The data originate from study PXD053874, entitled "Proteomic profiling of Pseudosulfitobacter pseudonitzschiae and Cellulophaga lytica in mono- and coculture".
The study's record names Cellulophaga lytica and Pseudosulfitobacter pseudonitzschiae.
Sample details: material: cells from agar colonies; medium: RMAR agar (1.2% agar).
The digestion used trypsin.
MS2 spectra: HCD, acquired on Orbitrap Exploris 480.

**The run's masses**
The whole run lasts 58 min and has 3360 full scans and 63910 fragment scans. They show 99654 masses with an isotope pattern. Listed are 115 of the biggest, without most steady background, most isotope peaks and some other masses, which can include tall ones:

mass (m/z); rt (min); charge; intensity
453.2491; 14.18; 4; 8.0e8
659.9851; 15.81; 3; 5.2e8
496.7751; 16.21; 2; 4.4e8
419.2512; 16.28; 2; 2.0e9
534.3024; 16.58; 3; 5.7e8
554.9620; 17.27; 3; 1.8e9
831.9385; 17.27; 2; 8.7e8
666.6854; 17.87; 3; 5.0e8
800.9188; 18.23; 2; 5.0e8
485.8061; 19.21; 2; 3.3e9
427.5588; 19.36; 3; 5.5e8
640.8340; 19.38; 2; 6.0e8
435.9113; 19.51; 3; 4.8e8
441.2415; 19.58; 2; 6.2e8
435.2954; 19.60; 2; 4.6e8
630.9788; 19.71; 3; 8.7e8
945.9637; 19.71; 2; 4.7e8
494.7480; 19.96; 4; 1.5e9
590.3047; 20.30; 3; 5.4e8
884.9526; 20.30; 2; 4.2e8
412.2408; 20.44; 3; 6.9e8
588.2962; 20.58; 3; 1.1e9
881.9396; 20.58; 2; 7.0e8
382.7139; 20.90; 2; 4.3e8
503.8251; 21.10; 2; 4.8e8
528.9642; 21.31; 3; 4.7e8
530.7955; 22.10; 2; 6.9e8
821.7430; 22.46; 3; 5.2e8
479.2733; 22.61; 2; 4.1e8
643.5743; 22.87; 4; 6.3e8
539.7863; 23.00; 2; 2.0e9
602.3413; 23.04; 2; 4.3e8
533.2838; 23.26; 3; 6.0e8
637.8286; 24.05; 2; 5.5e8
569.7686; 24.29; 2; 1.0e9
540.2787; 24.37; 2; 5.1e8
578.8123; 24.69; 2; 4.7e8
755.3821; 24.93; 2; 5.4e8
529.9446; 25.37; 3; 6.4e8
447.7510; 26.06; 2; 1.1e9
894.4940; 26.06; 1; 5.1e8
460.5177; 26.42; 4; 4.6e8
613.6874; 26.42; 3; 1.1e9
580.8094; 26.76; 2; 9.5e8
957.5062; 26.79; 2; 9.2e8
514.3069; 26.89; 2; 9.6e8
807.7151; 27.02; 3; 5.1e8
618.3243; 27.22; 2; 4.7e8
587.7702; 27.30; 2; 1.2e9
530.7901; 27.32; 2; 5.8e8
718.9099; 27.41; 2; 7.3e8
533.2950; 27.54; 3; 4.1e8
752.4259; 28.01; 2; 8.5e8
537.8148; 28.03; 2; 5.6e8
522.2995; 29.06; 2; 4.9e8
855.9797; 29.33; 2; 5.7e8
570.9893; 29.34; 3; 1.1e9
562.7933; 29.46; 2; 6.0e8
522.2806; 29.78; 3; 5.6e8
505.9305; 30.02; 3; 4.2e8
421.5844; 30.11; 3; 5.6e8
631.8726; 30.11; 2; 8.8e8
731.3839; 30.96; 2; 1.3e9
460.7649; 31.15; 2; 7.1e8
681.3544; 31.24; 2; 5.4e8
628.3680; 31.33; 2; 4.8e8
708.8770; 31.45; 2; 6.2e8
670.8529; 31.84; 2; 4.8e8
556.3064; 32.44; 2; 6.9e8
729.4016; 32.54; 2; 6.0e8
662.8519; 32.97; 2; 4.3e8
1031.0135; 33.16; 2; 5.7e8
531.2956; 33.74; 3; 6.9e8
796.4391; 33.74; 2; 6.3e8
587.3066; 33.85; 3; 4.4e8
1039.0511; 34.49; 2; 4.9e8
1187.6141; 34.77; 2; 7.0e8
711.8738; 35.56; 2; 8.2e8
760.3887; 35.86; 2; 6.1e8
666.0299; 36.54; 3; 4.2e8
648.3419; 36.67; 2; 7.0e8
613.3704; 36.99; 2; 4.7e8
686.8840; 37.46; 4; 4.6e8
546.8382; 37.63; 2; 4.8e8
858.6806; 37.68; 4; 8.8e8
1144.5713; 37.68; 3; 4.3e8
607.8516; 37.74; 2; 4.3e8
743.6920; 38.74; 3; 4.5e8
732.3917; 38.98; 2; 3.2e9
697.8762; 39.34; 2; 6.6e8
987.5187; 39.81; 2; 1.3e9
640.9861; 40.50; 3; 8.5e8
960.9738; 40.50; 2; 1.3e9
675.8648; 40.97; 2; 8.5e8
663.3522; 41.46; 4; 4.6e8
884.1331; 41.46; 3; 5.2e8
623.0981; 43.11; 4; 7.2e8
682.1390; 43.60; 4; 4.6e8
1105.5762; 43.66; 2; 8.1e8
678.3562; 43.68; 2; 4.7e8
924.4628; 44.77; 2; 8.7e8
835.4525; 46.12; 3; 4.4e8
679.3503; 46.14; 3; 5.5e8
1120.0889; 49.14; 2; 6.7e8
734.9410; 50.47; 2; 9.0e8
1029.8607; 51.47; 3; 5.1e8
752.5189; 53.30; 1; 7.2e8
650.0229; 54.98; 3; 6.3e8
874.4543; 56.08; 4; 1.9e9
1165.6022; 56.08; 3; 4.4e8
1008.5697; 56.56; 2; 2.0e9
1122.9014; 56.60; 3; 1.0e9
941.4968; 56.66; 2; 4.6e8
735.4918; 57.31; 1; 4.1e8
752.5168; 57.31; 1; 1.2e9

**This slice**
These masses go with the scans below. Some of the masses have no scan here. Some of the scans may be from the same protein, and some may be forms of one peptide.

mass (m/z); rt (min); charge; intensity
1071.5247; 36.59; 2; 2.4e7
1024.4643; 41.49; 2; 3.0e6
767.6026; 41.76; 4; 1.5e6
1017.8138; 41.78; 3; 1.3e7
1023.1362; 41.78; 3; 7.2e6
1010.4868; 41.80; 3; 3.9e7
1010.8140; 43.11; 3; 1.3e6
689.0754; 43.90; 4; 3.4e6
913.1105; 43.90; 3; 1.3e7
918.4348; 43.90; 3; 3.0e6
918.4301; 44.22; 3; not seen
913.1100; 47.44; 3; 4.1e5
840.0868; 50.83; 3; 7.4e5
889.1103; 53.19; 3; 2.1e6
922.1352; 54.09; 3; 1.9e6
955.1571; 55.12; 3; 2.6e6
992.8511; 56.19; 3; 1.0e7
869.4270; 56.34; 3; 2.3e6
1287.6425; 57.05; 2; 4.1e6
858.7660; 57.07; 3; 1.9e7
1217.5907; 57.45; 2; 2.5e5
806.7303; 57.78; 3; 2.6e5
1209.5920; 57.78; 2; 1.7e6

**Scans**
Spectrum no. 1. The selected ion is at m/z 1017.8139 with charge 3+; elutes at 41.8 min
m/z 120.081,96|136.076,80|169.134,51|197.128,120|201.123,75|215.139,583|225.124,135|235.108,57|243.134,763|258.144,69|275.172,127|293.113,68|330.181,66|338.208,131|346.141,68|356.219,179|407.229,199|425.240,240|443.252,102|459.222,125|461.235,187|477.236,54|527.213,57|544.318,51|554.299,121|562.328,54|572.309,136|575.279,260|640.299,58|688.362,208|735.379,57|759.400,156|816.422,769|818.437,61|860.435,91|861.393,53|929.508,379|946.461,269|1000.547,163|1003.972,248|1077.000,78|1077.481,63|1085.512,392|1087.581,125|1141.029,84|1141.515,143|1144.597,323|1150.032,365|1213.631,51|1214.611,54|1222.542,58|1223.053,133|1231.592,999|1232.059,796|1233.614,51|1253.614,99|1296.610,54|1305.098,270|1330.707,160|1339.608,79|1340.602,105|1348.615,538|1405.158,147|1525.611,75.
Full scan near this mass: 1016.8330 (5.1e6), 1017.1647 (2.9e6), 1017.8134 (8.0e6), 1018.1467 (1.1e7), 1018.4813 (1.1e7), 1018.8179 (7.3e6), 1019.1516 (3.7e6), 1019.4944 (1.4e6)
Explained peaks:
275.172,y2
461.235,y4
575.279,y5
688.362,y6
759.400,y7
816.422,y8
929.508,y9
1000.547,y10
1087.581,y11
1144.597,y12
1330.707,y14
946.461,y20++
1003.972,y21++
1085.512,y22++
1150.032,y23++
1305.098,y25++
1348.615,y26++
1405.158,y27++
243.134,b2
356.219,b3
443.252,b4
1525.611,b13
258.144,y2-NH3
1213.631,y13-H2O
1214.611,y13-NH3
1077.000,y22-NH3++
1141.029,y23-H2O++
1141.515,y23-NH3++
1222.542,y24-H2O++
1223.053,y24-NH3++
1339.608,y26-H2O++
225.124,b2-H2O
338.208,b3-H2O
425.240,b4-H2O
572.309,b5-H2O
735.379,b6-H2O
215.139,a2
169.134,internal PV-CO
197.128,internal PV
201.123,internal LS
235.108,internal SF
293.113,internal YE
527.213,internal SFYE
120.081,F immonium
136.076,Y immonium
Best candidate: ELLSFYEYDGDNGPVVSGSALGALNGEQK and a sodium ion in place of a proton (+21.982 Da), position not fixed by the fragments
Match probability: 0.90
Protein: Elongation factor Tu (tuf, F0RA37)

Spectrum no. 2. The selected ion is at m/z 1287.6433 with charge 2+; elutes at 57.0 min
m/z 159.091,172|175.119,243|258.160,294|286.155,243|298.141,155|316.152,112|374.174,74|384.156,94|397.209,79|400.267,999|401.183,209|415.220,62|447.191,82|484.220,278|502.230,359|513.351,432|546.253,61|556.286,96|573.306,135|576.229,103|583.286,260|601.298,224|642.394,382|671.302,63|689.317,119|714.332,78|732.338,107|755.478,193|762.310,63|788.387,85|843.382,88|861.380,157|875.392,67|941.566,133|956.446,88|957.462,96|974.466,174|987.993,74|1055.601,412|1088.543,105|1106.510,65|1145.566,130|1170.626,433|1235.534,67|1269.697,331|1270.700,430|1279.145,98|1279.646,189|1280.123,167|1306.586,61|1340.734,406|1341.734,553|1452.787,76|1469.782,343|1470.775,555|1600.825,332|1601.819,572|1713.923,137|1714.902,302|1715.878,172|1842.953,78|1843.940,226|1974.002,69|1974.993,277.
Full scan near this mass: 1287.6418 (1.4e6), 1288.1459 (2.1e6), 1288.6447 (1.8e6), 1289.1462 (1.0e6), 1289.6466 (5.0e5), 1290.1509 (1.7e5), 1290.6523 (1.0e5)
Explained peaks:
175.119,y1
400.267,y3
513.351,y4
642.394,y5
755.478,y6
941.566,y7
1055.601,y8
1170.626,y9
1269.697,y10
1340.734,y11
1469.782,y12
1600.825,y13
1842.953,y15
286.155,b2
401.183,b3
502.230,b4
601.298,b5
732.338,b6
861.380,b7
974.466,b8
484.220,b4-H2O
583.286,b5-H2O
714.332,b6-H2O
258.160,a2
573.306,a5
298.141,internal VDT-H2O
316.152,internal VDT
374.174,internal MEL
415.220,internal VDTV
447.191,internal DTVM
159.091,W immonium
1270.700,y10 13C
1341.734,y11 13C
1470.775,y12 13C
1601.819,y13 13C
Best candidate: WVDTVMELMEAVDNWIELPKR
Match probability: 0.99
Protein: Elongation factor Tu (tuf, F0RA37)

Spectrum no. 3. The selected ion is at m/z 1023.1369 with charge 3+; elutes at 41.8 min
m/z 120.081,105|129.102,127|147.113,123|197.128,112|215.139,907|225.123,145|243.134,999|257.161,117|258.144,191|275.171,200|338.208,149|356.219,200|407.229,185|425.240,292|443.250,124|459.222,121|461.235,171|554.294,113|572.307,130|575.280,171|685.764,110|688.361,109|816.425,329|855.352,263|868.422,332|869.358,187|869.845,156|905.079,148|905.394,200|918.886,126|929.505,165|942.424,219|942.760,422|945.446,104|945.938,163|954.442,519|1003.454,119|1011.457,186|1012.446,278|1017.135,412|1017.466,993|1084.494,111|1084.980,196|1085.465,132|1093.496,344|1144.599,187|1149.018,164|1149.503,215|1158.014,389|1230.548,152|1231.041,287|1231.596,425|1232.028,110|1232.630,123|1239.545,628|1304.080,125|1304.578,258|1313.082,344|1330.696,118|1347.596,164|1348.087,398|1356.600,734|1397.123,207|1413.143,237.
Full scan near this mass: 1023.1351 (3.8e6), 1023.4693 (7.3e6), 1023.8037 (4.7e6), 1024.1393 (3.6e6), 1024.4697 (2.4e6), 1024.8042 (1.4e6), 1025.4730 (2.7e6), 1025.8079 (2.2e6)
Relative to scan 1, the neutral mass is about 15.97 Da heavier. The peaks in common include that scan's y2, y4, y5, y6, y8, y9, y12 and y14. Moved by the same mass, divided by the ion's charge: that scan's y20++ to 954.442, y22++ to 1093.496, y23++ to 1158.014, y25++ to 1313.082, y26++ to 1356.600.
Explained peaks:
147.113,y1
275.171,y2
461.235,y4
575.280,y5
688.361,y6
816.425,y8
929.505,y9
1144.599,y12
1330.696,y14
954.442,y20++
1093.496,y22++
1158.014,y23++
1239.545,y24++
1313.082,y25++
1356.600,y26++
1413.143,y27++
942.424,y27+++
243.134,b2
356.219,b3
443.250,b4
129.102,y1-H2O
257.161,y2-H2O
258.144,y2-NH3
945.446,y20-H2O++
945.938,y20-NH3++
1003.454,y21-NH3++
1084.494,y22-H2O++
1084.980,y22-NH3++
1149.018,y23-H2O++
1149.503,y23-NH3++
1230.548,y24-H2O++
1231.041,y24-NH3++
1304.080,y25-H2O++
1304.578,y25-NH3++
1347.596,y26-H2O++
1348.087,y26-NH3++
225.123,b2-H2O
338.208,b3-H2O
425.240,b4-H2O
572.307,b5-H2O
215.139,a2
1017.135,precursor-H2O+++
1017.466,precursor-NH3+++
197.128,internal PV
120.081,F immonium
942.760,y27+++ 13C
Best candidate: ELLSFYEYDGDNGPVVSGSALGALNGEQK + a calcium ion in place of two protons (+37.947 Da) (site open)
Match probability: 0.90
Protein: Elongation factor Tu (tuf, F0RA37)

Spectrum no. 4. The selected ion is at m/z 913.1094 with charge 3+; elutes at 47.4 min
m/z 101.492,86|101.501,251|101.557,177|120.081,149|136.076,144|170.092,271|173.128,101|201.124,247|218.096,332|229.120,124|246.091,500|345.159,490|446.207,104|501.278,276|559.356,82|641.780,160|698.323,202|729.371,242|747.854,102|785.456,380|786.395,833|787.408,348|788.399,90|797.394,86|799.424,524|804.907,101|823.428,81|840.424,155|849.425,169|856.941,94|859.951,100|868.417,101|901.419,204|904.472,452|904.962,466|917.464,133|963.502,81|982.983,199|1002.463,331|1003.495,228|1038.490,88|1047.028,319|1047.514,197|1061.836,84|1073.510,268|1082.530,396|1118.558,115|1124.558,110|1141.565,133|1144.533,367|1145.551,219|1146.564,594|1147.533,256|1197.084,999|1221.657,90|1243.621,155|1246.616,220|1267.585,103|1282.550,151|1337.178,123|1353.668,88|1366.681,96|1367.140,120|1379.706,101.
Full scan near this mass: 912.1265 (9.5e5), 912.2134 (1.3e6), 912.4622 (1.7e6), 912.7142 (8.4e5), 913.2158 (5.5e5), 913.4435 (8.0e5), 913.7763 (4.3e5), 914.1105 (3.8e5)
Explained peaks:
501.278,y4
729.371,y6
786.395,y7
901.419,y8
1002.463,y9
1073.510,y10
1144.533,y11
1243.621,y12
917.464,y18++
982.983,y19++
1082.530,y21++
1146.564,y23++
1197.084,y24++
1246.616,y25++
246.091,b2
345.159,b3
446.207,b4
1282.550,b13
1038.490,y20-NH3++
218.096,a2
173.128,internal VT-CO
201.124,internal VT
Best candidate: NMVTGAAQMDGAILVVAATDGPMPQTR plus a sodium ion in place of a proton (+21.982 Da), site not determined
Match probability: 0.90
Protein: Elongation factor Tu (tuf, F0RA37)

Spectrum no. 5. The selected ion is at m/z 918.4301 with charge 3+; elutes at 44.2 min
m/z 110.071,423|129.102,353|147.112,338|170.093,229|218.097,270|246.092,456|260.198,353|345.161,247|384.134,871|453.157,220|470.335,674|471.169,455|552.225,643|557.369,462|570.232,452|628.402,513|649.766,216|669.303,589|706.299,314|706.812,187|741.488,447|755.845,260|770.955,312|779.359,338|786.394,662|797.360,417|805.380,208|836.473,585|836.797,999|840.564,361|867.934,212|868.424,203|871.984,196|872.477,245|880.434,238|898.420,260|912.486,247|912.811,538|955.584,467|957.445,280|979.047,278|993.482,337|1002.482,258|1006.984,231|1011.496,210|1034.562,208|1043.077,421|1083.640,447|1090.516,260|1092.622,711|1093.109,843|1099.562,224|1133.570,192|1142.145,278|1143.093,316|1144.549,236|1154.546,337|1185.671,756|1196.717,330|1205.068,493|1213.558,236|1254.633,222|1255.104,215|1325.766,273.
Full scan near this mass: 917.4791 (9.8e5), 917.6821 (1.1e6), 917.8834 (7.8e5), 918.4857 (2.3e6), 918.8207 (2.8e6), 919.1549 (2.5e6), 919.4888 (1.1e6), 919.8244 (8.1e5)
Explained peaks:
786.394,y7
1144.549,y11
1090.516,y21++
1154.546,y23++
1205.068,y24++
246.092,b2
345.161,b3
218.097,a2
Best candidate: NMVTGAAQMDGAILVVAATDGPMPQTR and a calcium ion in place of two protons (+37.947 Da), position not fixed by the fragments
Match probability: 0.40
Protein: Elongation factor Tu (tuf, F0RA37), if the peptide is right

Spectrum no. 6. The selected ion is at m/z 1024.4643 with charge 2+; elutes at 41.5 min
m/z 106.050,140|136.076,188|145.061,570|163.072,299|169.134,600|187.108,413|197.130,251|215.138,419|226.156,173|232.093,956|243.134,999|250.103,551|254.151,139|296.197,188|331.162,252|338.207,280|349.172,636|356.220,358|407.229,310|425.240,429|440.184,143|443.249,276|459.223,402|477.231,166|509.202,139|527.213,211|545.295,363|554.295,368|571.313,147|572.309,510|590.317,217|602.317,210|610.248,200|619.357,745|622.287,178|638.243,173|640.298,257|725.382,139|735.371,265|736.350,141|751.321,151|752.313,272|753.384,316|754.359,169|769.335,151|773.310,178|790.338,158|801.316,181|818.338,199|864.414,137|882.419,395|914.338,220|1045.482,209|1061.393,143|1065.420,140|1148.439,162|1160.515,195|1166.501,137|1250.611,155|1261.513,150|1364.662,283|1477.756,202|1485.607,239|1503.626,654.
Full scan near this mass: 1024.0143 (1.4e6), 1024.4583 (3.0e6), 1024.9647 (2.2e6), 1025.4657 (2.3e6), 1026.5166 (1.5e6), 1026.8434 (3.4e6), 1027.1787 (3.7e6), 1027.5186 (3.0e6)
Against scan 1, this peptide measures about 1003.51 Da lighter. The peaks in common include that scan's b2, b3 and b4.
Explained peaks:
106.050,y1
163.072,y2
250.103,y3
349.172,y4
545.295,y6
602.317,y7
1166.501,y12
243.134,b2
356.220,b3
443.249,b4
590.317,b5
753.384,b6
882.419,b7
1045.482,b8
1160.515,b9
1503.626,b13
145.061,y2-H2O
232.093,y3-H2O
331.162,y4-H2O
338.207,b3-H2O
425.240,b4-H2O
572.309,b5-H2O
735.371,b6-H2O
864.414,b7-H2O
1485.607,b13-H2O
215.138,a2
169.134,internal PV-CO
187.108,internal VS
197.130,internal PV
254.151,internal GPV
296.197,internal PVV
440.184,internal FYE
527.213,internal SFYE
136.076,Y immonium
Best candidate: ELLSFYEYDGDNGPVVSGS
Match probability: 0.99
Protein: Elongation factor Tu (tuf, F0RA37)

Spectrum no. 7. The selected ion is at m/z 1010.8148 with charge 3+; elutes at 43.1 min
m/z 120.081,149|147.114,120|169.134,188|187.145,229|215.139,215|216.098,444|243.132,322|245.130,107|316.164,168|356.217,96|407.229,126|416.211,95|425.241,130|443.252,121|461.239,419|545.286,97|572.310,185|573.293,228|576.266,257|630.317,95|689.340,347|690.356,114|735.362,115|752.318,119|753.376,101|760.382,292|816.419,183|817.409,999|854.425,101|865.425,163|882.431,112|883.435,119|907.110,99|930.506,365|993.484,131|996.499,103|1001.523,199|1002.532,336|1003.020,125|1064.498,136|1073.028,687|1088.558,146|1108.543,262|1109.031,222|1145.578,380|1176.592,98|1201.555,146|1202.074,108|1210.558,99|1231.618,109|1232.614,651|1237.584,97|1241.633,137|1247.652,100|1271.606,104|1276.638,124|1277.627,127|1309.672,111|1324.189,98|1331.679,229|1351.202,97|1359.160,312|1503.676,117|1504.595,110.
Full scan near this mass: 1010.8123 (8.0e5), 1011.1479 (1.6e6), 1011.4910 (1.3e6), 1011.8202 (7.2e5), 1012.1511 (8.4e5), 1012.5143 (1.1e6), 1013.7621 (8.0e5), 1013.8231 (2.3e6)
Relative to scan 1, the neutral mass is about 21.00 Da lighter. The peaks in common include that scan's b2, b3, b4 and y4. Moved by the same mass, divided by the ion's charge: that scan's y21++ to 993.484.
Explained peaks:
147.114,y1
461.239,y4
576.266,y5
689.340,y6
760.382,y7
817.409,y8
930.506,y9
1001.523,y10
1088.558,y11
1145.578,y12
573.293,y12++
1232.614,y13
1331.679,y14
993.484,y21++
243.132,b2
356.217,b3
443.252,b4
753.376,b6
882.431,b7
425.241,b4-H2O
572.310,b5-H2O
735.362,b6-H2O
215.139,a2
854.425,a7
216.098,internal GSA
120.081,F immonium
883.435,b7 13C
Best candidate: ELLSFYEYDGDNGPVVSGSALGALN[Deamidated]GEQK
Match probability: 0.99
Protein: Elongation factor Tu (tuf, F0RA37)

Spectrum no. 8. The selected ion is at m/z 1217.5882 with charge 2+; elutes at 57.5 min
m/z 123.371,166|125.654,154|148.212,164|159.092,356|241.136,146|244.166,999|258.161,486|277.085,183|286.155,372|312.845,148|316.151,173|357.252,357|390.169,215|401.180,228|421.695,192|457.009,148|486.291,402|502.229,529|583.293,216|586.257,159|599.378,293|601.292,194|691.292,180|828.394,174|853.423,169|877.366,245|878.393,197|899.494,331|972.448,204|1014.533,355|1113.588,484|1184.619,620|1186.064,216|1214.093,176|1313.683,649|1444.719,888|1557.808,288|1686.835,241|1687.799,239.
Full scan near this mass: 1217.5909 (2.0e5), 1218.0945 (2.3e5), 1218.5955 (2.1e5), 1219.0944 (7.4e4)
Compared with scan 2, this peptide measures about 140.11 Da lighter. The peaks in common include scan 2's b2, b3, b4 and b5.
Explained peaks:
244.166,y2
357.252,y3
486.291,y4
599.378,y5
899.494,y7
1014.533,y8
1113.588,y9
1184.619,y10
1313.683,y11
1444.719,y12
1557.808,y13
1686.835,y14
286.155,b2
401.180,b3
502.229,b4
601.292,b5
877.366,b7
583.293,b5-H2O
972.448,b8-H2O
258.161,a2
277.085,internal M[Oxidation]E
316.151,internal VDT
390.169,internal M[Oxidation]EL
159.092,W immonium
Best candidate: WVDTVM[Oxidation]ELMEAVDNWIELPK
Match probability: 0.99
Protein: Elongation factor Tu (tuf, F0RA37)

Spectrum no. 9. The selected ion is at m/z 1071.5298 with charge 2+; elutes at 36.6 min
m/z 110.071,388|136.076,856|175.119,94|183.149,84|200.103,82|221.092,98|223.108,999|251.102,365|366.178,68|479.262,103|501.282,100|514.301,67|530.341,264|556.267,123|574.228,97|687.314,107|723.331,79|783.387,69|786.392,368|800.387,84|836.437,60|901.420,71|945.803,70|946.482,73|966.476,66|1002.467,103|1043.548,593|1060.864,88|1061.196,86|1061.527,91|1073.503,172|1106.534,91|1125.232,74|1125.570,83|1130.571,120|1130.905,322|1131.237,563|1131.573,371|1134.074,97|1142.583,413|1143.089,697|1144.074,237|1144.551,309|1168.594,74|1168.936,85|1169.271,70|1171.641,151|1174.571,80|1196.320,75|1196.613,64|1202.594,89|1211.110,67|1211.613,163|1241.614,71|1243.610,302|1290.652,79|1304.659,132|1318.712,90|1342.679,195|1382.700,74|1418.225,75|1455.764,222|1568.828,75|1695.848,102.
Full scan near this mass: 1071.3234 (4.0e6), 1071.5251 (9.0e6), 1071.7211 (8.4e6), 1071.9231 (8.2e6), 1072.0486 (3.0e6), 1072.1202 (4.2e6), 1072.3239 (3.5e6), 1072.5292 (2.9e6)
Relative to scan 4, this peptide measures about 595.26 Da lighter. Shared peaks include scan 4's y4, y7, y8, y9, y10, y11 and y12.
Explained peaks:
175.119,y1
501.282,y4
786.392,y7
901.420,y8
1002.467,y9
1073.503,y10
1144.551,y11
1243.610,y12
1342.679,y13
1455.764,y14
200.103,b2
574.228,b6
687.314,b7
Best candidate: AQMDGAILVVAATDGPMPQTR
Match probability: 0.90
Protein: Elongation factor Tu (tuf, F0RA37)

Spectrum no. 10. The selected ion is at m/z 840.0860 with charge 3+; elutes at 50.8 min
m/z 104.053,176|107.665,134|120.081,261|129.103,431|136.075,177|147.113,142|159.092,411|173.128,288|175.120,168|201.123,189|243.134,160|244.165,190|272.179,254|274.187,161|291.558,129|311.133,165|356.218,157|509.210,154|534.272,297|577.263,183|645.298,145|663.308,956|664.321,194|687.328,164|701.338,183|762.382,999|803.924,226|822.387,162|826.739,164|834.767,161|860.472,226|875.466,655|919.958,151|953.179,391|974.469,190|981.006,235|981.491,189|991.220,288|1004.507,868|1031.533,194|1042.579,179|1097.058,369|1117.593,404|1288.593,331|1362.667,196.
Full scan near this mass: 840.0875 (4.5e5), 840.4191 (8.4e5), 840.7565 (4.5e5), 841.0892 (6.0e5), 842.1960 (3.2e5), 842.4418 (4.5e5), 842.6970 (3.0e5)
Explained peaks:
175.120,y1
274.187,y2
534.272,y4
663.308,y5
762.382,y6
875.466,y7
1004.507,y8
1117.593,y9
1288.593,b11
701.338,b12++
822.387,b14++
645.298,y5-H2O
919.958,b16-NH3++
243.134,internal EL
356.218,internal ELL
104.053,M immonium
Best candidate: LNKVDMVDDEELLELVEMEVR
Match probability: 0.90
Protein: Elongation factor Tu (tuf, F0RA37)

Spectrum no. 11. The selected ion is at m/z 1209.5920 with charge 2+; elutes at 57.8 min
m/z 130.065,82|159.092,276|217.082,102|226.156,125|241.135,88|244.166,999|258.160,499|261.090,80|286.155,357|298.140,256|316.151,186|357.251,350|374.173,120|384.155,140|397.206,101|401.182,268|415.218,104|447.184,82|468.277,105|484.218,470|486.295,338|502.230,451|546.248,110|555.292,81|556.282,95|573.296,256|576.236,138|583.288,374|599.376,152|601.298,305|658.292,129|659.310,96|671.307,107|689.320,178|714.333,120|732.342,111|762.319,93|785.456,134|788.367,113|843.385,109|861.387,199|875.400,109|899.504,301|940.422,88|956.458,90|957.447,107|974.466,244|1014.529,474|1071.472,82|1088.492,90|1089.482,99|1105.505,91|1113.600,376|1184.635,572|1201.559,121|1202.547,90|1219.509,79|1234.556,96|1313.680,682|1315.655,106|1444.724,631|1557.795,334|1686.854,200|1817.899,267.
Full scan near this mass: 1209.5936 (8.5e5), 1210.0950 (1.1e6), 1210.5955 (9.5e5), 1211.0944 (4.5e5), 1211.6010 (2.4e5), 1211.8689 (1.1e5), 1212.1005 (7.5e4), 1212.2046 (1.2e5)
Compared with scan 8, the neutral mass is about 15.99 Da lighter. Recurring here: scan 8's y7, y8, y9, y10, y11, y12, y13 and y14. Shifted by that mass: scan 8's b7 to 861.387.
Explained peaks:
244.166,y2
357.251,y3
486.295,y4
599.376,y5
785.456,y6
899.504,y7
1014.529,y8
1113.600,y9
1184.635,y10
1313.680,y11
1444.724,y12
1557.795,y13
1686.854,y14
1817.899,y15
286.155,b2
401.182,b3
502.230,b4
601.298,b5
732.342,b6
861.387,b7
974.466,b8
1105.505,b9
1234.556,b10
226.156,y2-H2O
468.277,y4-H2O
484.218,b4-H2O
583.288,b5-H2O
714.333,b6-H2O
843.385,b7-H2O
956.458,b8-H2O
258.160,a2
217.082,internal DT
261.090,internal ME
298.140,internal VDT-H2O
316.151,internal VDT
374.173,internal MEL
415.218,internal VDTV
159.092,W immonium
Best candidate: WVDTVMELMEAVDNWIELPK
Match probability: 0.99
Protein: Elongation factor Tu (tuf, F0RA37)

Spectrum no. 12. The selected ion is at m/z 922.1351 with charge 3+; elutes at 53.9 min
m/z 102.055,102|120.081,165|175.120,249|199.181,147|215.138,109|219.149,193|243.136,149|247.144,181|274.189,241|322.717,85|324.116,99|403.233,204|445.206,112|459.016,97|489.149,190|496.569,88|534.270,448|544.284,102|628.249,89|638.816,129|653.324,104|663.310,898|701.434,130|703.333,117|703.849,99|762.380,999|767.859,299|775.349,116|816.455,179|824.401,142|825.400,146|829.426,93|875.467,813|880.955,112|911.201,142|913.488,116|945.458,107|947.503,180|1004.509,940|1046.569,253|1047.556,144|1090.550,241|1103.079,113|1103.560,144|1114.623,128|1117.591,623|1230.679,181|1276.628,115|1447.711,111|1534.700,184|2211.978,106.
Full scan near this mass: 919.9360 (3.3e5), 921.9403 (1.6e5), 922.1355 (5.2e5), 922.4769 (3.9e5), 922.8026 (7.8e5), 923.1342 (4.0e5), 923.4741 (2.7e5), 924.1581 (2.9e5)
Relative to scan 10, the neutral mass is about 246.15 Da heavier. Recurring here: that scan's y1, y2, y4, y5, y6, y7, y8 and y9. Shifted by that mass, divided by the ion's charge: scan 10's b12++ to 824.401 (b14++ here), b14++ to 945.458 (b16++ here).
Explained peaks:
175.120,y1
274.189,y2
403.233,y3
534.270,y4
663.310,y5
762.380,y6
875.467,y7
1004.509,y8
1117.591,y9
1230.679,y10
247.144,b2
701.434,b6
816.455,b7
947.503,b8
1046.569,b9
1276.628,b11
638.816,b11++
703.333,b12++
1534.700,b13
767.859,b13++
824.401,b14++
945.458,b16++
219.149,a2
215.138,internal EL-CO
243.136,internal EL
489.149,internal DDEE
102.055,E immonium
120.081,F immonium
Best candidate: VFLNKVDMVDDEELLELVEMEVR
Match probability: 0.99
Protein: Elongation factor Tu (tuf, F0RA37)

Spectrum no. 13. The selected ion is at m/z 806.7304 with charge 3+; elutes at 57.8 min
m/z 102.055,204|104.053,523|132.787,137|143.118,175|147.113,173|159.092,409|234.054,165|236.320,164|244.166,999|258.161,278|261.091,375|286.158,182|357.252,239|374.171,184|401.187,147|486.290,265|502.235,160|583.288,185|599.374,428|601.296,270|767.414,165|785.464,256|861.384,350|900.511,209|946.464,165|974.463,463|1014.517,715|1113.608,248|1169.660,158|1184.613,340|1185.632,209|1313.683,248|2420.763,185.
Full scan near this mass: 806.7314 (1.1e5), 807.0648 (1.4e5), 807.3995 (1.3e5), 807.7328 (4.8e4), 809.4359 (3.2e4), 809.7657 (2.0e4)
The same neutral mass as scan 11, in a different charge state and at about the same time. Shared peaks include that scan's y3, y4, y5, y6, y8, y9, y10 and y11.
Explained peaks:
147.113,y1
244.166,y2
357.252,y3
486.290,y4
599.374,y5
785.464,y6
1014.517,y8
1113.608,y9
1184.613,y10
1313.683,y11
286.158,b2
401.187,b3
502.235,b4
601.296,b5
861.384,b7
974.463,b8
583.288,b5-H2O
258.161,a2
261.091,internal ME
102.055,E immonium
104.053,M immonium
159.092,W immonium
Best candidate: WVDTVMELMEAVDNWIELPK
Match probability: 0.99
Protein: Elongation factor Tu (tuf, F0RA37)

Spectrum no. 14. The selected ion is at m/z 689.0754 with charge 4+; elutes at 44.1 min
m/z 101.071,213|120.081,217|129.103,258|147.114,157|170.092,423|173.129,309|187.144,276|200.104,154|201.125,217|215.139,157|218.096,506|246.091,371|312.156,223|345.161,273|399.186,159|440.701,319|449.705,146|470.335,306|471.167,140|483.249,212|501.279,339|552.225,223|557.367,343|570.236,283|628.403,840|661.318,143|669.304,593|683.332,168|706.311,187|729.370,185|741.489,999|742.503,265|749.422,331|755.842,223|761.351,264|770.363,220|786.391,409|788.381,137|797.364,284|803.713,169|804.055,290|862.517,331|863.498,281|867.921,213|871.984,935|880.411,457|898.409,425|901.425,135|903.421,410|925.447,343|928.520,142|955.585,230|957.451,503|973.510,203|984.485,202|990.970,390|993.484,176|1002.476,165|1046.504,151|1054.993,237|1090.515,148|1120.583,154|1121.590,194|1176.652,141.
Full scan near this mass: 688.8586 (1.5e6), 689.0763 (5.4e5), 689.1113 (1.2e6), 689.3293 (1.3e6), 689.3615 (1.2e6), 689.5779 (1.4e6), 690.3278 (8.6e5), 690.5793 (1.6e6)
Explained peaks:
501.279,y4
729.370,y6
786.391,y7
901.425,y8
1002.476,y9
925.447,y18++
990.970,y19++
1054.993,y20++
1090.515,y21++
246.091,b2
345.161,b3
218.096,a2
101.071,Q immonium
Best candidate: NMVTGAAQMDGAILVVAATDGPMPQTR + a calcium ion in place of two protons (+37.947 Da) (site open)
Match probability: 0.40
Protein: Elongation factor Tu (tuf, F0RA37), if the peptide is right

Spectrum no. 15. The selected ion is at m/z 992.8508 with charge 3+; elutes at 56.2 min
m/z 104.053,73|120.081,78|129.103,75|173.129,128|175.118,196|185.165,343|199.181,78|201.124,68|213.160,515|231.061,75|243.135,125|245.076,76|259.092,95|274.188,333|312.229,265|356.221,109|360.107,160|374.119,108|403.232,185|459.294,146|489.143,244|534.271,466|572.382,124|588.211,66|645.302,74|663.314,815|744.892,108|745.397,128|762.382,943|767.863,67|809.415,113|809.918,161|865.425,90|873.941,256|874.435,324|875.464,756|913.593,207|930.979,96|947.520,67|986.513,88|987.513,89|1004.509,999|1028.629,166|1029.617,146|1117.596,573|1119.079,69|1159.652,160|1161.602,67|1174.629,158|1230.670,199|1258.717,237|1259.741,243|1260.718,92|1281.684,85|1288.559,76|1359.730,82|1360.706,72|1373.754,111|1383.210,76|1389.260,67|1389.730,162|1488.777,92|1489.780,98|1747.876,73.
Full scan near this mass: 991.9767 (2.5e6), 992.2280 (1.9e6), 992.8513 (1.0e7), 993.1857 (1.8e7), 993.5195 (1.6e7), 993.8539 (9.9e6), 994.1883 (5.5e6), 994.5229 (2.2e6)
Compared with scan 12, this peptide measures about 212.15 Da heavier. Recurring here: scan 12's y3, y4, y5, y6, y7, y8, y9 and y10. Moved by the same mass: scan 12's b2 to 459.294 (b4 here), b6 to 913.593 (b8 here), b8 to 1159.652 (b10 here), b9 to 1258.717 (b11 here), b11 to 1488.777 (b13 here).
Explained peaks:
175.118,y1
274.188,y2
403.232,y3
534.271,y4
663.314,y5
762.382,y6
875.464,y7
1004.509,y8
1117.596,y9
1230.670,y10
1359.730,y11
213.160,b2
312.229,b3
459.294,b4
572.382,b5
913.593,b8
1159.652,b10
1258.717,b11
1373.754,b12
1488.777,b13
744.892,b13++
809.415,b14++
873.941,b15++
645.302,y5-H2O
865.425,b15-NH3++
185.165,a2
231.061,internal DD
243.135,internal EL
245.076,internal DE
259.092,internal EE
356.221,internal ELL
360.107,internal DDE
374.119,internal DEE
104.053,M immonium
120.081,F immonium
745.397,b13++ 13C
809.918,b14++ 13C
874.435,b15++ 13C
1489.780,b13 13C
Best candidate: IVVFLNKVDMVDDEELLELVEMEVR
Match probability: 0.99
Protein: Elongation factor Tu (tuf, F0RA37)

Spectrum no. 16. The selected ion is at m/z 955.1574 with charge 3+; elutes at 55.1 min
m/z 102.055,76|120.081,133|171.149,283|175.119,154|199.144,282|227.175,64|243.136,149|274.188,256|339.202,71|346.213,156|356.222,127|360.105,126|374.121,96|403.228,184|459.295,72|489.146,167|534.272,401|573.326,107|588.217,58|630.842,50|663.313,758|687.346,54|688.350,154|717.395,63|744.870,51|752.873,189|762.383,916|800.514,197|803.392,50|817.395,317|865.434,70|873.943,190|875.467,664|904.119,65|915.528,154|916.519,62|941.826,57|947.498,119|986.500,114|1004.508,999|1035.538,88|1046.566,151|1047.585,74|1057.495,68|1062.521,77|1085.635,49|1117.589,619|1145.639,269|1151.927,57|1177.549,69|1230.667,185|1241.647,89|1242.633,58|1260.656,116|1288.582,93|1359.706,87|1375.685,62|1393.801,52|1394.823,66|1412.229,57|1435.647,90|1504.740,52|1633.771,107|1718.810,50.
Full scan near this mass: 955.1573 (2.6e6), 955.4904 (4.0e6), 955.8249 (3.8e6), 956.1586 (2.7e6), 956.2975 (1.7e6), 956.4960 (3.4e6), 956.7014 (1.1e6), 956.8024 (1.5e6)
Relative to scan 12, this peptide measures about 99.07 Da heavier. Recurring here: scan 12's y3, y4, y5, y6, y7, y8, y9 and y10. Shifted by that mass: that scan's b2 to 346.213 (b3 here), b6 to 800.514 (b7 here), b7 to 915.528 (b8 here), b8 to 1046.566 (b9 here), b9 to 1145.639 (b10 here).
Explained peaks:
175.119,y1
274.188,y2
403.228,y3
534.272,y4
663.313,y5
762.383,y6
875.467,y7
1004.508,y8
1117.589,y9
1230.667,y10
1359.706,y11
744.870,y12++
1718.810,y14
199.144,b2
346.213,b3
459.295,b4
800.514,b7
915.528,b8
1046.566,b9
1145.639,b10
573.326,b10++
1260.656,b11
630.842,b11++
1375.685,b12
688.350,b12++
1504.740,b13
752.873,b13++
1633.771,b14
817.395,b14++
873.943,b15++
986.500,y8-H2O
1242.633,b11-H2O
865.434,b15-NH3++
171.149,a2
227.175,internal LL
243.136,internal EL
360.105,internal DDE
374.121,internal DEE
489.146,internal DDEE
102.055,E immonium
120.081,F immonium
Best candidate: VVFLNKVDMVDDEELLELVEMEVR
Match probability: 0.99
Protein: Elongation factor Tu (tuf, F0RA37)

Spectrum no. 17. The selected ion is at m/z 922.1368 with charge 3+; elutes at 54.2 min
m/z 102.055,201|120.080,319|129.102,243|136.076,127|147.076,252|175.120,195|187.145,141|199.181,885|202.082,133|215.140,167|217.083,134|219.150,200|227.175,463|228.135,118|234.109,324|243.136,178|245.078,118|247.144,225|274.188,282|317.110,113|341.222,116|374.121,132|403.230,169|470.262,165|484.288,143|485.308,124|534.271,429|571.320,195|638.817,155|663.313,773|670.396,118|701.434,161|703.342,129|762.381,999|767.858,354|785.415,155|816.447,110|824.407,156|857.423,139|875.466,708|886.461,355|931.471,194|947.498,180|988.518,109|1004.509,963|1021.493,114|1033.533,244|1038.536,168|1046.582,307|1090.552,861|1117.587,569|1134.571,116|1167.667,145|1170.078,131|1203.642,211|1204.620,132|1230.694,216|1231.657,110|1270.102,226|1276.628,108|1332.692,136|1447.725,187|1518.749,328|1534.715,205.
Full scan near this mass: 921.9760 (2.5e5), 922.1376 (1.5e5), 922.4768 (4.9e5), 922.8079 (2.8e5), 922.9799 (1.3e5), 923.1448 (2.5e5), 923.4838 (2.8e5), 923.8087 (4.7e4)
The same precursor as scan 12 and at about the same time. Shared peaks include that scan's y2, y3, y4, y5, y6, y7, y8 and y9.
Explained peaks:
175.120,y1
274.188,y2
403.230,y3
534.271,y4
663.313,y5
762.381,y6
875.466,y7
1004.509,y8
1117.587,y9
247.144,b2
701.434,b6
947.498,b8
1046.582,b9
1276.628,b11
638.817,b11++
703.342,b12++
1534.715,b13
767.858,b13++
824.407,b14++
219.150,a2
199.181,internal LL-CO
215.140,internal EL-CO
217.083,internal DE-CO
227.175,internal LL
228.135,internal LN
243.136,internal EL
245.078,internal DE
374.121,internal DEE
102.055,E immonium
120.080,F immonium
Best candidate: VFLNKVDMVDDEELLELVEMEVR
Match probability: 0.99
Protein: Elongation factor Tu (tuf, F0RA37)

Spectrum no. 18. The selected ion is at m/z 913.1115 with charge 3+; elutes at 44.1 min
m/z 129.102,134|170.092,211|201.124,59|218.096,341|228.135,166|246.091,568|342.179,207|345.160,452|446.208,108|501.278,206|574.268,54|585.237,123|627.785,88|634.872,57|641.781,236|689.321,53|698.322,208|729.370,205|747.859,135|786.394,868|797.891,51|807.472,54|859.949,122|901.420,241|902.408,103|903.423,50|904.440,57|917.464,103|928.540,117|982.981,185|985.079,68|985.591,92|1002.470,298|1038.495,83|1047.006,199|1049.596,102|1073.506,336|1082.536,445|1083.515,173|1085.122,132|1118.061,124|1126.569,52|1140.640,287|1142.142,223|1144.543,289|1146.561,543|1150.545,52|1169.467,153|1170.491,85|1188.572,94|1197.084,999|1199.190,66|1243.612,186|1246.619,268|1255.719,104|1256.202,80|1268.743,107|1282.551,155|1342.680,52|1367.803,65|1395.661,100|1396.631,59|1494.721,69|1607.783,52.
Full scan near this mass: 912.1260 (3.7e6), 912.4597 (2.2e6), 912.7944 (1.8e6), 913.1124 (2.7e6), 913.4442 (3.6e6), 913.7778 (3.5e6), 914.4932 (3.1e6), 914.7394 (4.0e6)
Same precursor as scan 4, but 3 min earlier. Recurring here: that scan's y11, y12, y18++, y19++, y21++, y23++, y24++ and y25++.
Explained peaks:
501.278,y4
729.370,y6
786.394,y7
901.420,y8
1002.470,y9
1073.506,y10
1144.543,y11
1243.612,y12
1342.680,y13
917.464,y18++
982.981,y19++
1047.006,y20++
1082.536,y21++
1118.061,y22++
1146.561,y23++
1197.084,y24++
1246.619,y25++
246.091,b2
345.160,b3
446.208,b4
574.268,b6
1169.467,b12
1282.551,b13
1494.721,b15
1038.495,y20-NH3++
1188.572,y24-NH3++
218.096,a2
201.124,internal VT
Best candidate: NMVTGAAQMDGAILVVAATDGPMPQTR plus a sodium ion in place of a proton (+21.982 Da), site not determined
Match probability: 0.90
Protein: Elongation factor Tu (tuf, F0RA37)

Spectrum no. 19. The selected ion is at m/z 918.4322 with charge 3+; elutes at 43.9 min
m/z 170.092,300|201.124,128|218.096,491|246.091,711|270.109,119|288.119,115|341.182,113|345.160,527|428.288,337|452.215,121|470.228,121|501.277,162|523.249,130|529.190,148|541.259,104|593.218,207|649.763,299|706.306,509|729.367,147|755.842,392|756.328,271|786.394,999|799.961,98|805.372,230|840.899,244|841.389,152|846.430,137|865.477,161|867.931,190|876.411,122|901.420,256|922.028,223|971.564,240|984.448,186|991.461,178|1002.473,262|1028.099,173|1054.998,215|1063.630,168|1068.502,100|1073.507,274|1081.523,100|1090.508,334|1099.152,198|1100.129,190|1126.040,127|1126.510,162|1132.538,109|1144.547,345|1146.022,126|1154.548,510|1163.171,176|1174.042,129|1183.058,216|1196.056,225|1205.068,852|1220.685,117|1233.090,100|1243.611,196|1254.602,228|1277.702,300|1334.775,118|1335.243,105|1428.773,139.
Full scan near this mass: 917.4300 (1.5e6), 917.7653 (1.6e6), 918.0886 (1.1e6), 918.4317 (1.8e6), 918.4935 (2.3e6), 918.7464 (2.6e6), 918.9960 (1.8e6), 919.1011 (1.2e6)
Against scan 18, this peptide measures about 15.96 Da heavier. The peaks in common include scan 18's y4, y6, y7, y8, y9, y10, y11 and y12. Shifted by that mass, divided by the ion's charge: that scan's y20++ to 1054.998, y21++ to 1090.508, y22++ to 1126.040, y23++ to 1154.548, y24++ to 1205.068.
Explained peaks:
501.277,y4
729.367,y6
786.394,y7
901.420,y8
1002.473,y9
1073.507,y10
1144.547,y11
1243.611,y12
1054.998,y20++
1090.508,y21++
1126.040,y22++
1154.548,y23++
1205.068,y24++
1254.602,y25++
246.091,b2
345.160,b3
984.448,y9-H2O
1081.523,y21-H2O++
1146.022,y23-NH3++
1196.056,y24-H2O++
756.328,b8-NH3
218.096,a2
201.124,internal VT
270.109,internal DGP
288.119,internal ATD
Best candidate: NMVTGAAQMDGAILVVAATDGPMPQTR and a calcium ion in place of two protons (+37.947 Da), position not fixed by the fragments
Match probability: 0.90
Protein: Elongation factor Tu (tuf, F0RA37)

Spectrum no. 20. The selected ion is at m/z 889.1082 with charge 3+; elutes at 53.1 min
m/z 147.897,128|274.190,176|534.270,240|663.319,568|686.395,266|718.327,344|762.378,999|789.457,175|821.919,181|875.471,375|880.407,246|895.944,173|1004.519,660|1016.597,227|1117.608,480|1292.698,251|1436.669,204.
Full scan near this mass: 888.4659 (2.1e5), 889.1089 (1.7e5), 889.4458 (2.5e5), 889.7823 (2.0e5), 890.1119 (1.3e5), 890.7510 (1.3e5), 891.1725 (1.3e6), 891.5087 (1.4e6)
Compared with scan 12, the neutral mass is about 99.08 Da lighter. Recurring here: that scan's y2, y4, y5, y6, y7, y8 and y9. Shifted by that mass, divided by the ion's charge: that scan's b13++ to 718.327 (b12++ here).
Explained peaks:
274.190,y2
534.270,y4
663.319,y5
762.378,y6
875.471,y7
1004.519,y8
1117.608,y9
718.327,b12++
895.944,b15++
Best candidate: FLNKVDMVDDEELLELVEMEVR
Match probability: 0.90
Protein: Elongation factor Tu (tuf, F0RA37)

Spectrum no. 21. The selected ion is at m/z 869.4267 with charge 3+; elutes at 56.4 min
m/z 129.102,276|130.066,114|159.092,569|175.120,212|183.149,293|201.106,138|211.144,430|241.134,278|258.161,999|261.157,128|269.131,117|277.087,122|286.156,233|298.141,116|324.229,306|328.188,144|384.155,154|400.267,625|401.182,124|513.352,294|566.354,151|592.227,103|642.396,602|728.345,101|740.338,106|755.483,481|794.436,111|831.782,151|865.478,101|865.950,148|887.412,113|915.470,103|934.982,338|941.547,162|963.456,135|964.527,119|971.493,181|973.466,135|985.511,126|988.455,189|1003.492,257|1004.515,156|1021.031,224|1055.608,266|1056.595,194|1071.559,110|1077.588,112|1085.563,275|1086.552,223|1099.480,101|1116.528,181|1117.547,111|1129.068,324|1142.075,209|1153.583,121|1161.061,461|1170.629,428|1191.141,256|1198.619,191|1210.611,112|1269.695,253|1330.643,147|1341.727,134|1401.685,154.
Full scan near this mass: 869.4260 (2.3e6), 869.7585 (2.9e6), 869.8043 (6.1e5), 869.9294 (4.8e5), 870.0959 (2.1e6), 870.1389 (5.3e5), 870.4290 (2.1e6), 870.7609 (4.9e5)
Relative to scan 2, the neutral mass is about 31.99 Da heavier. The peaks in common include scan 2's y3, y4, y5, y6, y7, y8, y9 and y10.
Explained peaks:
175.120,y1
400.267,y3
513.352,y4
642.396,y5
755.483,y6
941.547,y7
1055.608,y8
1170.629,y9
1269.695,y10
1003.492,y16++
1161.061,y19++
1210.611,y20++
286.156,b2
401.182,b3
971.493,y16-CH4SO++
1129.068,y19-CH4SO++
258.161,a2
183.149,internal LP-CO
211.144,internal LP
277.087,internal M[Oxidation]E
159.092,W immonium
Best candidate: WVDTVM[Oxidation]ELM[Oxidation]EAVDNWIELPKR
Match probability: 0.99
Protein: Elongation factor Tu (tuf, F0RA37)

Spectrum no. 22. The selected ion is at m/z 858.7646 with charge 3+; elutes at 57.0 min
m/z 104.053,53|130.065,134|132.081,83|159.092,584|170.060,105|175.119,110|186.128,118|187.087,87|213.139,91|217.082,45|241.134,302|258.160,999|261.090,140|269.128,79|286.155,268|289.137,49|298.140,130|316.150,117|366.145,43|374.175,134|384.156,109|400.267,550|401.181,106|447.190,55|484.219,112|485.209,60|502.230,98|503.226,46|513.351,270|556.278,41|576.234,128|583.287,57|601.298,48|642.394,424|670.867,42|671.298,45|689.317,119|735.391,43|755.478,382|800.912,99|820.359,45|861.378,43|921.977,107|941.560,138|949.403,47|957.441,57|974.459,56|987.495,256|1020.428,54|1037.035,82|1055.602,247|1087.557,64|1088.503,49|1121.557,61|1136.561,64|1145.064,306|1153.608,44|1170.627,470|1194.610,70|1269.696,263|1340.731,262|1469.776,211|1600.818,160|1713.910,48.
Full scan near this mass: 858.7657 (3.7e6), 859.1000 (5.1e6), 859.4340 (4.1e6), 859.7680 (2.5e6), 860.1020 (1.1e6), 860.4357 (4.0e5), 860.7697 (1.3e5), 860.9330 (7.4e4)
Same neutral mass as scan 2, at another charge and at about the same time. The peaks in common include that scan's y6, y7, y8, y9, y10, y11, y12 and y13.
Explained peaks:
175.119,y1
400.267,y3
513.351,y4
642.394,y5
755.478,y6
941.560,y7
1055.602,y8
1170.627,y9
1269.696,y10
1340.731,y11
670.867,y11++
1469.776,y12
735.391,y12++
1600.818,y13
800.912,y13++
1713.910,y14
921.977,y15++
987.495,y16++
1037.035,y17++
1087.557,y18++
1145.064,y19++
1194.610,y20++
286.155,b2
401.181,b3
502.230,b4
601.298,b5
861.378,b7
974.459,b8
1153.608,y9-NH3
1136.561,y19-NH3++
484.219,b4-H2O
583.287,b5-H2O
258.160,a2
217.082,internal DT
261.090,internal ME
298.140,internal VDT-H2O
316.150,internal VDT
374.175,internal MEL
447.190,internal DTVM
104.053,M immonium
159.092,W immonium
Best candidate: WVDTVMELMEAVDNWIELPKR
Match probability: 0.99
Protein: Elongation factor Tu (tuf, F0RA37)

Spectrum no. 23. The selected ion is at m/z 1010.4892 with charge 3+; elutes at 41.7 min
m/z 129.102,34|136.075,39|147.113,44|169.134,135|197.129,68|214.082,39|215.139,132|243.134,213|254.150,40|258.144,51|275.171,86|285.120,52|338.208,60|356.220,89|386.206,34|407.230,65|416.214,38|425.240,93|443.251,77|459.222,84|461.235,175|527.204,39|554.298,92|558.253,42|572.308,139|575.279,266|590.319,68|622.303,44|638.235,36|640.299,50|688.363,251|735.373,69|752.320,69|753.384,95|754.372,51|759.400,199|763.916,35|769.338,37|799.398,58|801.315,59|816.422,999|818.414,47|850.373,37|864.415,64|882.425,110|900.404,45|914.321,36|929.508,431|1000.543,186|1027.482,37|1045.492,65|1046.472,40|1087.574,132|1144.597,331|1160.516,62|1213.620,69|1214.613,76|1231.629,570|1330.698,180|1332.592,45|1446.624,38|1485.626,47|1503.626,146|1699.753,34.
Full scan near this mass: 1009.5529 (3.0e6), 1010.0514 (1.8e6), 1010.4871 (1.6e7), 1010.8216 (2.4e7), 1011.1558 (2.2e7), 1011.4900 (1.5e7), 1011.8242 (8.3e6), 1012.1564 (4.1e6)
Relative to scan 7, the neutral mass is about 0.98 Da lighter. Recurring here: scan 7's b2, b3, b4, b6, b7, y1 and y4. Moved by the same mass: scan 7's y5 to 575.279, y6 to 688.363, y7 to 759.400, y8 to 816.422, y9 to 929.508.
Explained peaks:
147.113,y1
275.171,y2
461.235,y4
575.279,y5
688.363,y6
759.400,y7
816.422,y8
929.508,y9
1000.543,y10
1087.574,y11
1144.597,y12
1231.629,y13
1330.698,y14
763.916,y16++
243.134,b2
356.220,b3
443.251,b4
590.319,b5
753.384,b6
882.425,b7
1045.492,b8
1160.516,b9
1503.626,b13
1699.753,b15
129.102,y1-H2O
258.144,y2-NH3
386.206,y3-H2O
558.253,y5-NH3
799.398,y8-NH3
1213.620,y13-H2O
1214.613,y13-NH3
338.208,b3-H2O
425.240,b4-H2O
572.308,b5-H2O
735.373,b6-H2O
864.415,b7-H2O
1027.482,b8-H2O
1485.626,b13-H2O
215.139,a2
169.134,internal PV-CO
197.129,internal PV
254.150,internal GPV
136.075,Y immonium
Best candidate: ELLSFYEYDGDNGPVVSGSALGALNGEQK
Match probability: 0.99
Protein: Elongation factor Tu (tuf, F0RA37)

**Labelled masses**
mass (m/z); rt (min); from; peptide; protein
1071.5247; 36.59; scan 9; AQMDGAILVVAATDGPMPQTR; tuf
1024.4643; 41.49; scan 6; ELLSFYEYDGDNGPVVSGS; tuf
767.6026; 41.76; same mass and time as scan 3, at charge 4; ELLSFYEYDGDNGPVVSGSALGALNGEQK, carrying a calcium ion in place of two protons (+37.947 Da) at an undetermined site; tuf
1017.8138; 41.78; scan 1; ELLSFYEYDGDNGPVVSGSALGALNGEQK and a sodium ion in place of a proton (+21.982 Da), position not fixed by the fragments; tuf
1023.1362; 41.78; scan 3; ELLSFYEYDGDNGPVVSGSALGALNGEQK, carrying a calcium ion in place of two protons (+37.947 Da) at an undetermined site; tuf
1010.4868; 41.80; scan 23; ELLSFYEYDGDNGPVVSGSALGALNGEQK; tuf
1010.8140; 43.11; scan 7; ELLSFYEYDGDNGPVVSGSALGALN[Deamidated]GEQK; tuf
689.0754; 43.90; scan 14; NMVTGAAQMDGAILVVAATDGPMPQTR, carrying a calcium ion in place of two protons (+37.947 Da) at an undetermined site (only a guess); tuf, if the peptide is right
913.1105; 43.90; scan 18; NMVTGAAQMDGAILVVAATDGPMPQTR, carrying a sodium ion in place of a proton (+21.982 Da) at an undetermined site; tuf
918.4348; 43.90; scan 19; NMVTGAAQMDGAILVVAATDGPMPQTR and a calcium ion in place of two protons (+37.947 Da), position not fixed by the fragments; tuf
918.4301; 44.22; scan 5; NMVTGAAQMDGAILVVAATDGPMPQTR with a calcium ion in place of two protons (+37.947 Da); the site is not settled (only a guess); tuf, if the peptide is right
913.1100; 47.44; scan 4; NMVTGAAQMDGAILVVAATDGPMPQTR with a sodium ion in place of a proton (+21.982 Da) (unlocalised); tuf
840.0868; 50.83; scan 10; LNKVDMVDDEELLELVEMEVR; tuf
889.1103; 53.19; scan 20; FLNKVDMVDDEELLELVEMEVR; tuf
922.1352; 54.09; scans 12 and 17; VFLNKVDMVDDEELLELVEMEVR; tuf
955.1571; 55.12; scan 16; VVFLNKVDMVDDEELLELVEMEVR; tuf
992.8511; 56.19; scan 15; IVVFLNKVDMVDDEELLELVEMEVR; tuf
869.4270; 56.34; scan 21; WVDTVM[Oxidation]ELM[Oxidation]EAVDNWIELPKR; tuf
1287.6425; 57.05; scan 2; WVDTVMELMEAVDNWIELPKR; tuf
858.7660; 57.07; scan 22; WVDTVMELMEAVDNWIELPKR; tuf
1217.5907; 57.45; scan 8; WVDTVM[Oxidation]ELMEAVDNWIELPK; tuf
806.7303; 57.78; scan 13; WVDTVMELMEAVDNWIELPK; tuf
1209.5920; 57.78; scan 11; WVDTVMELMEAVDNWIELPK; tuf

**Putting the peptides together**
- Scans 1, 2, 3, 4, 6, 7, 8, 9, 10, 11, 12, 13, 15, 16, 17, 18, 19, 20, 21, 22 and 23: 11 peptides of Elongation factor Tu (tuf, F0RA37). These scans cover residues 91-117 and 131-205 of its 395 residues. Scans 5 and 14 may belong here too.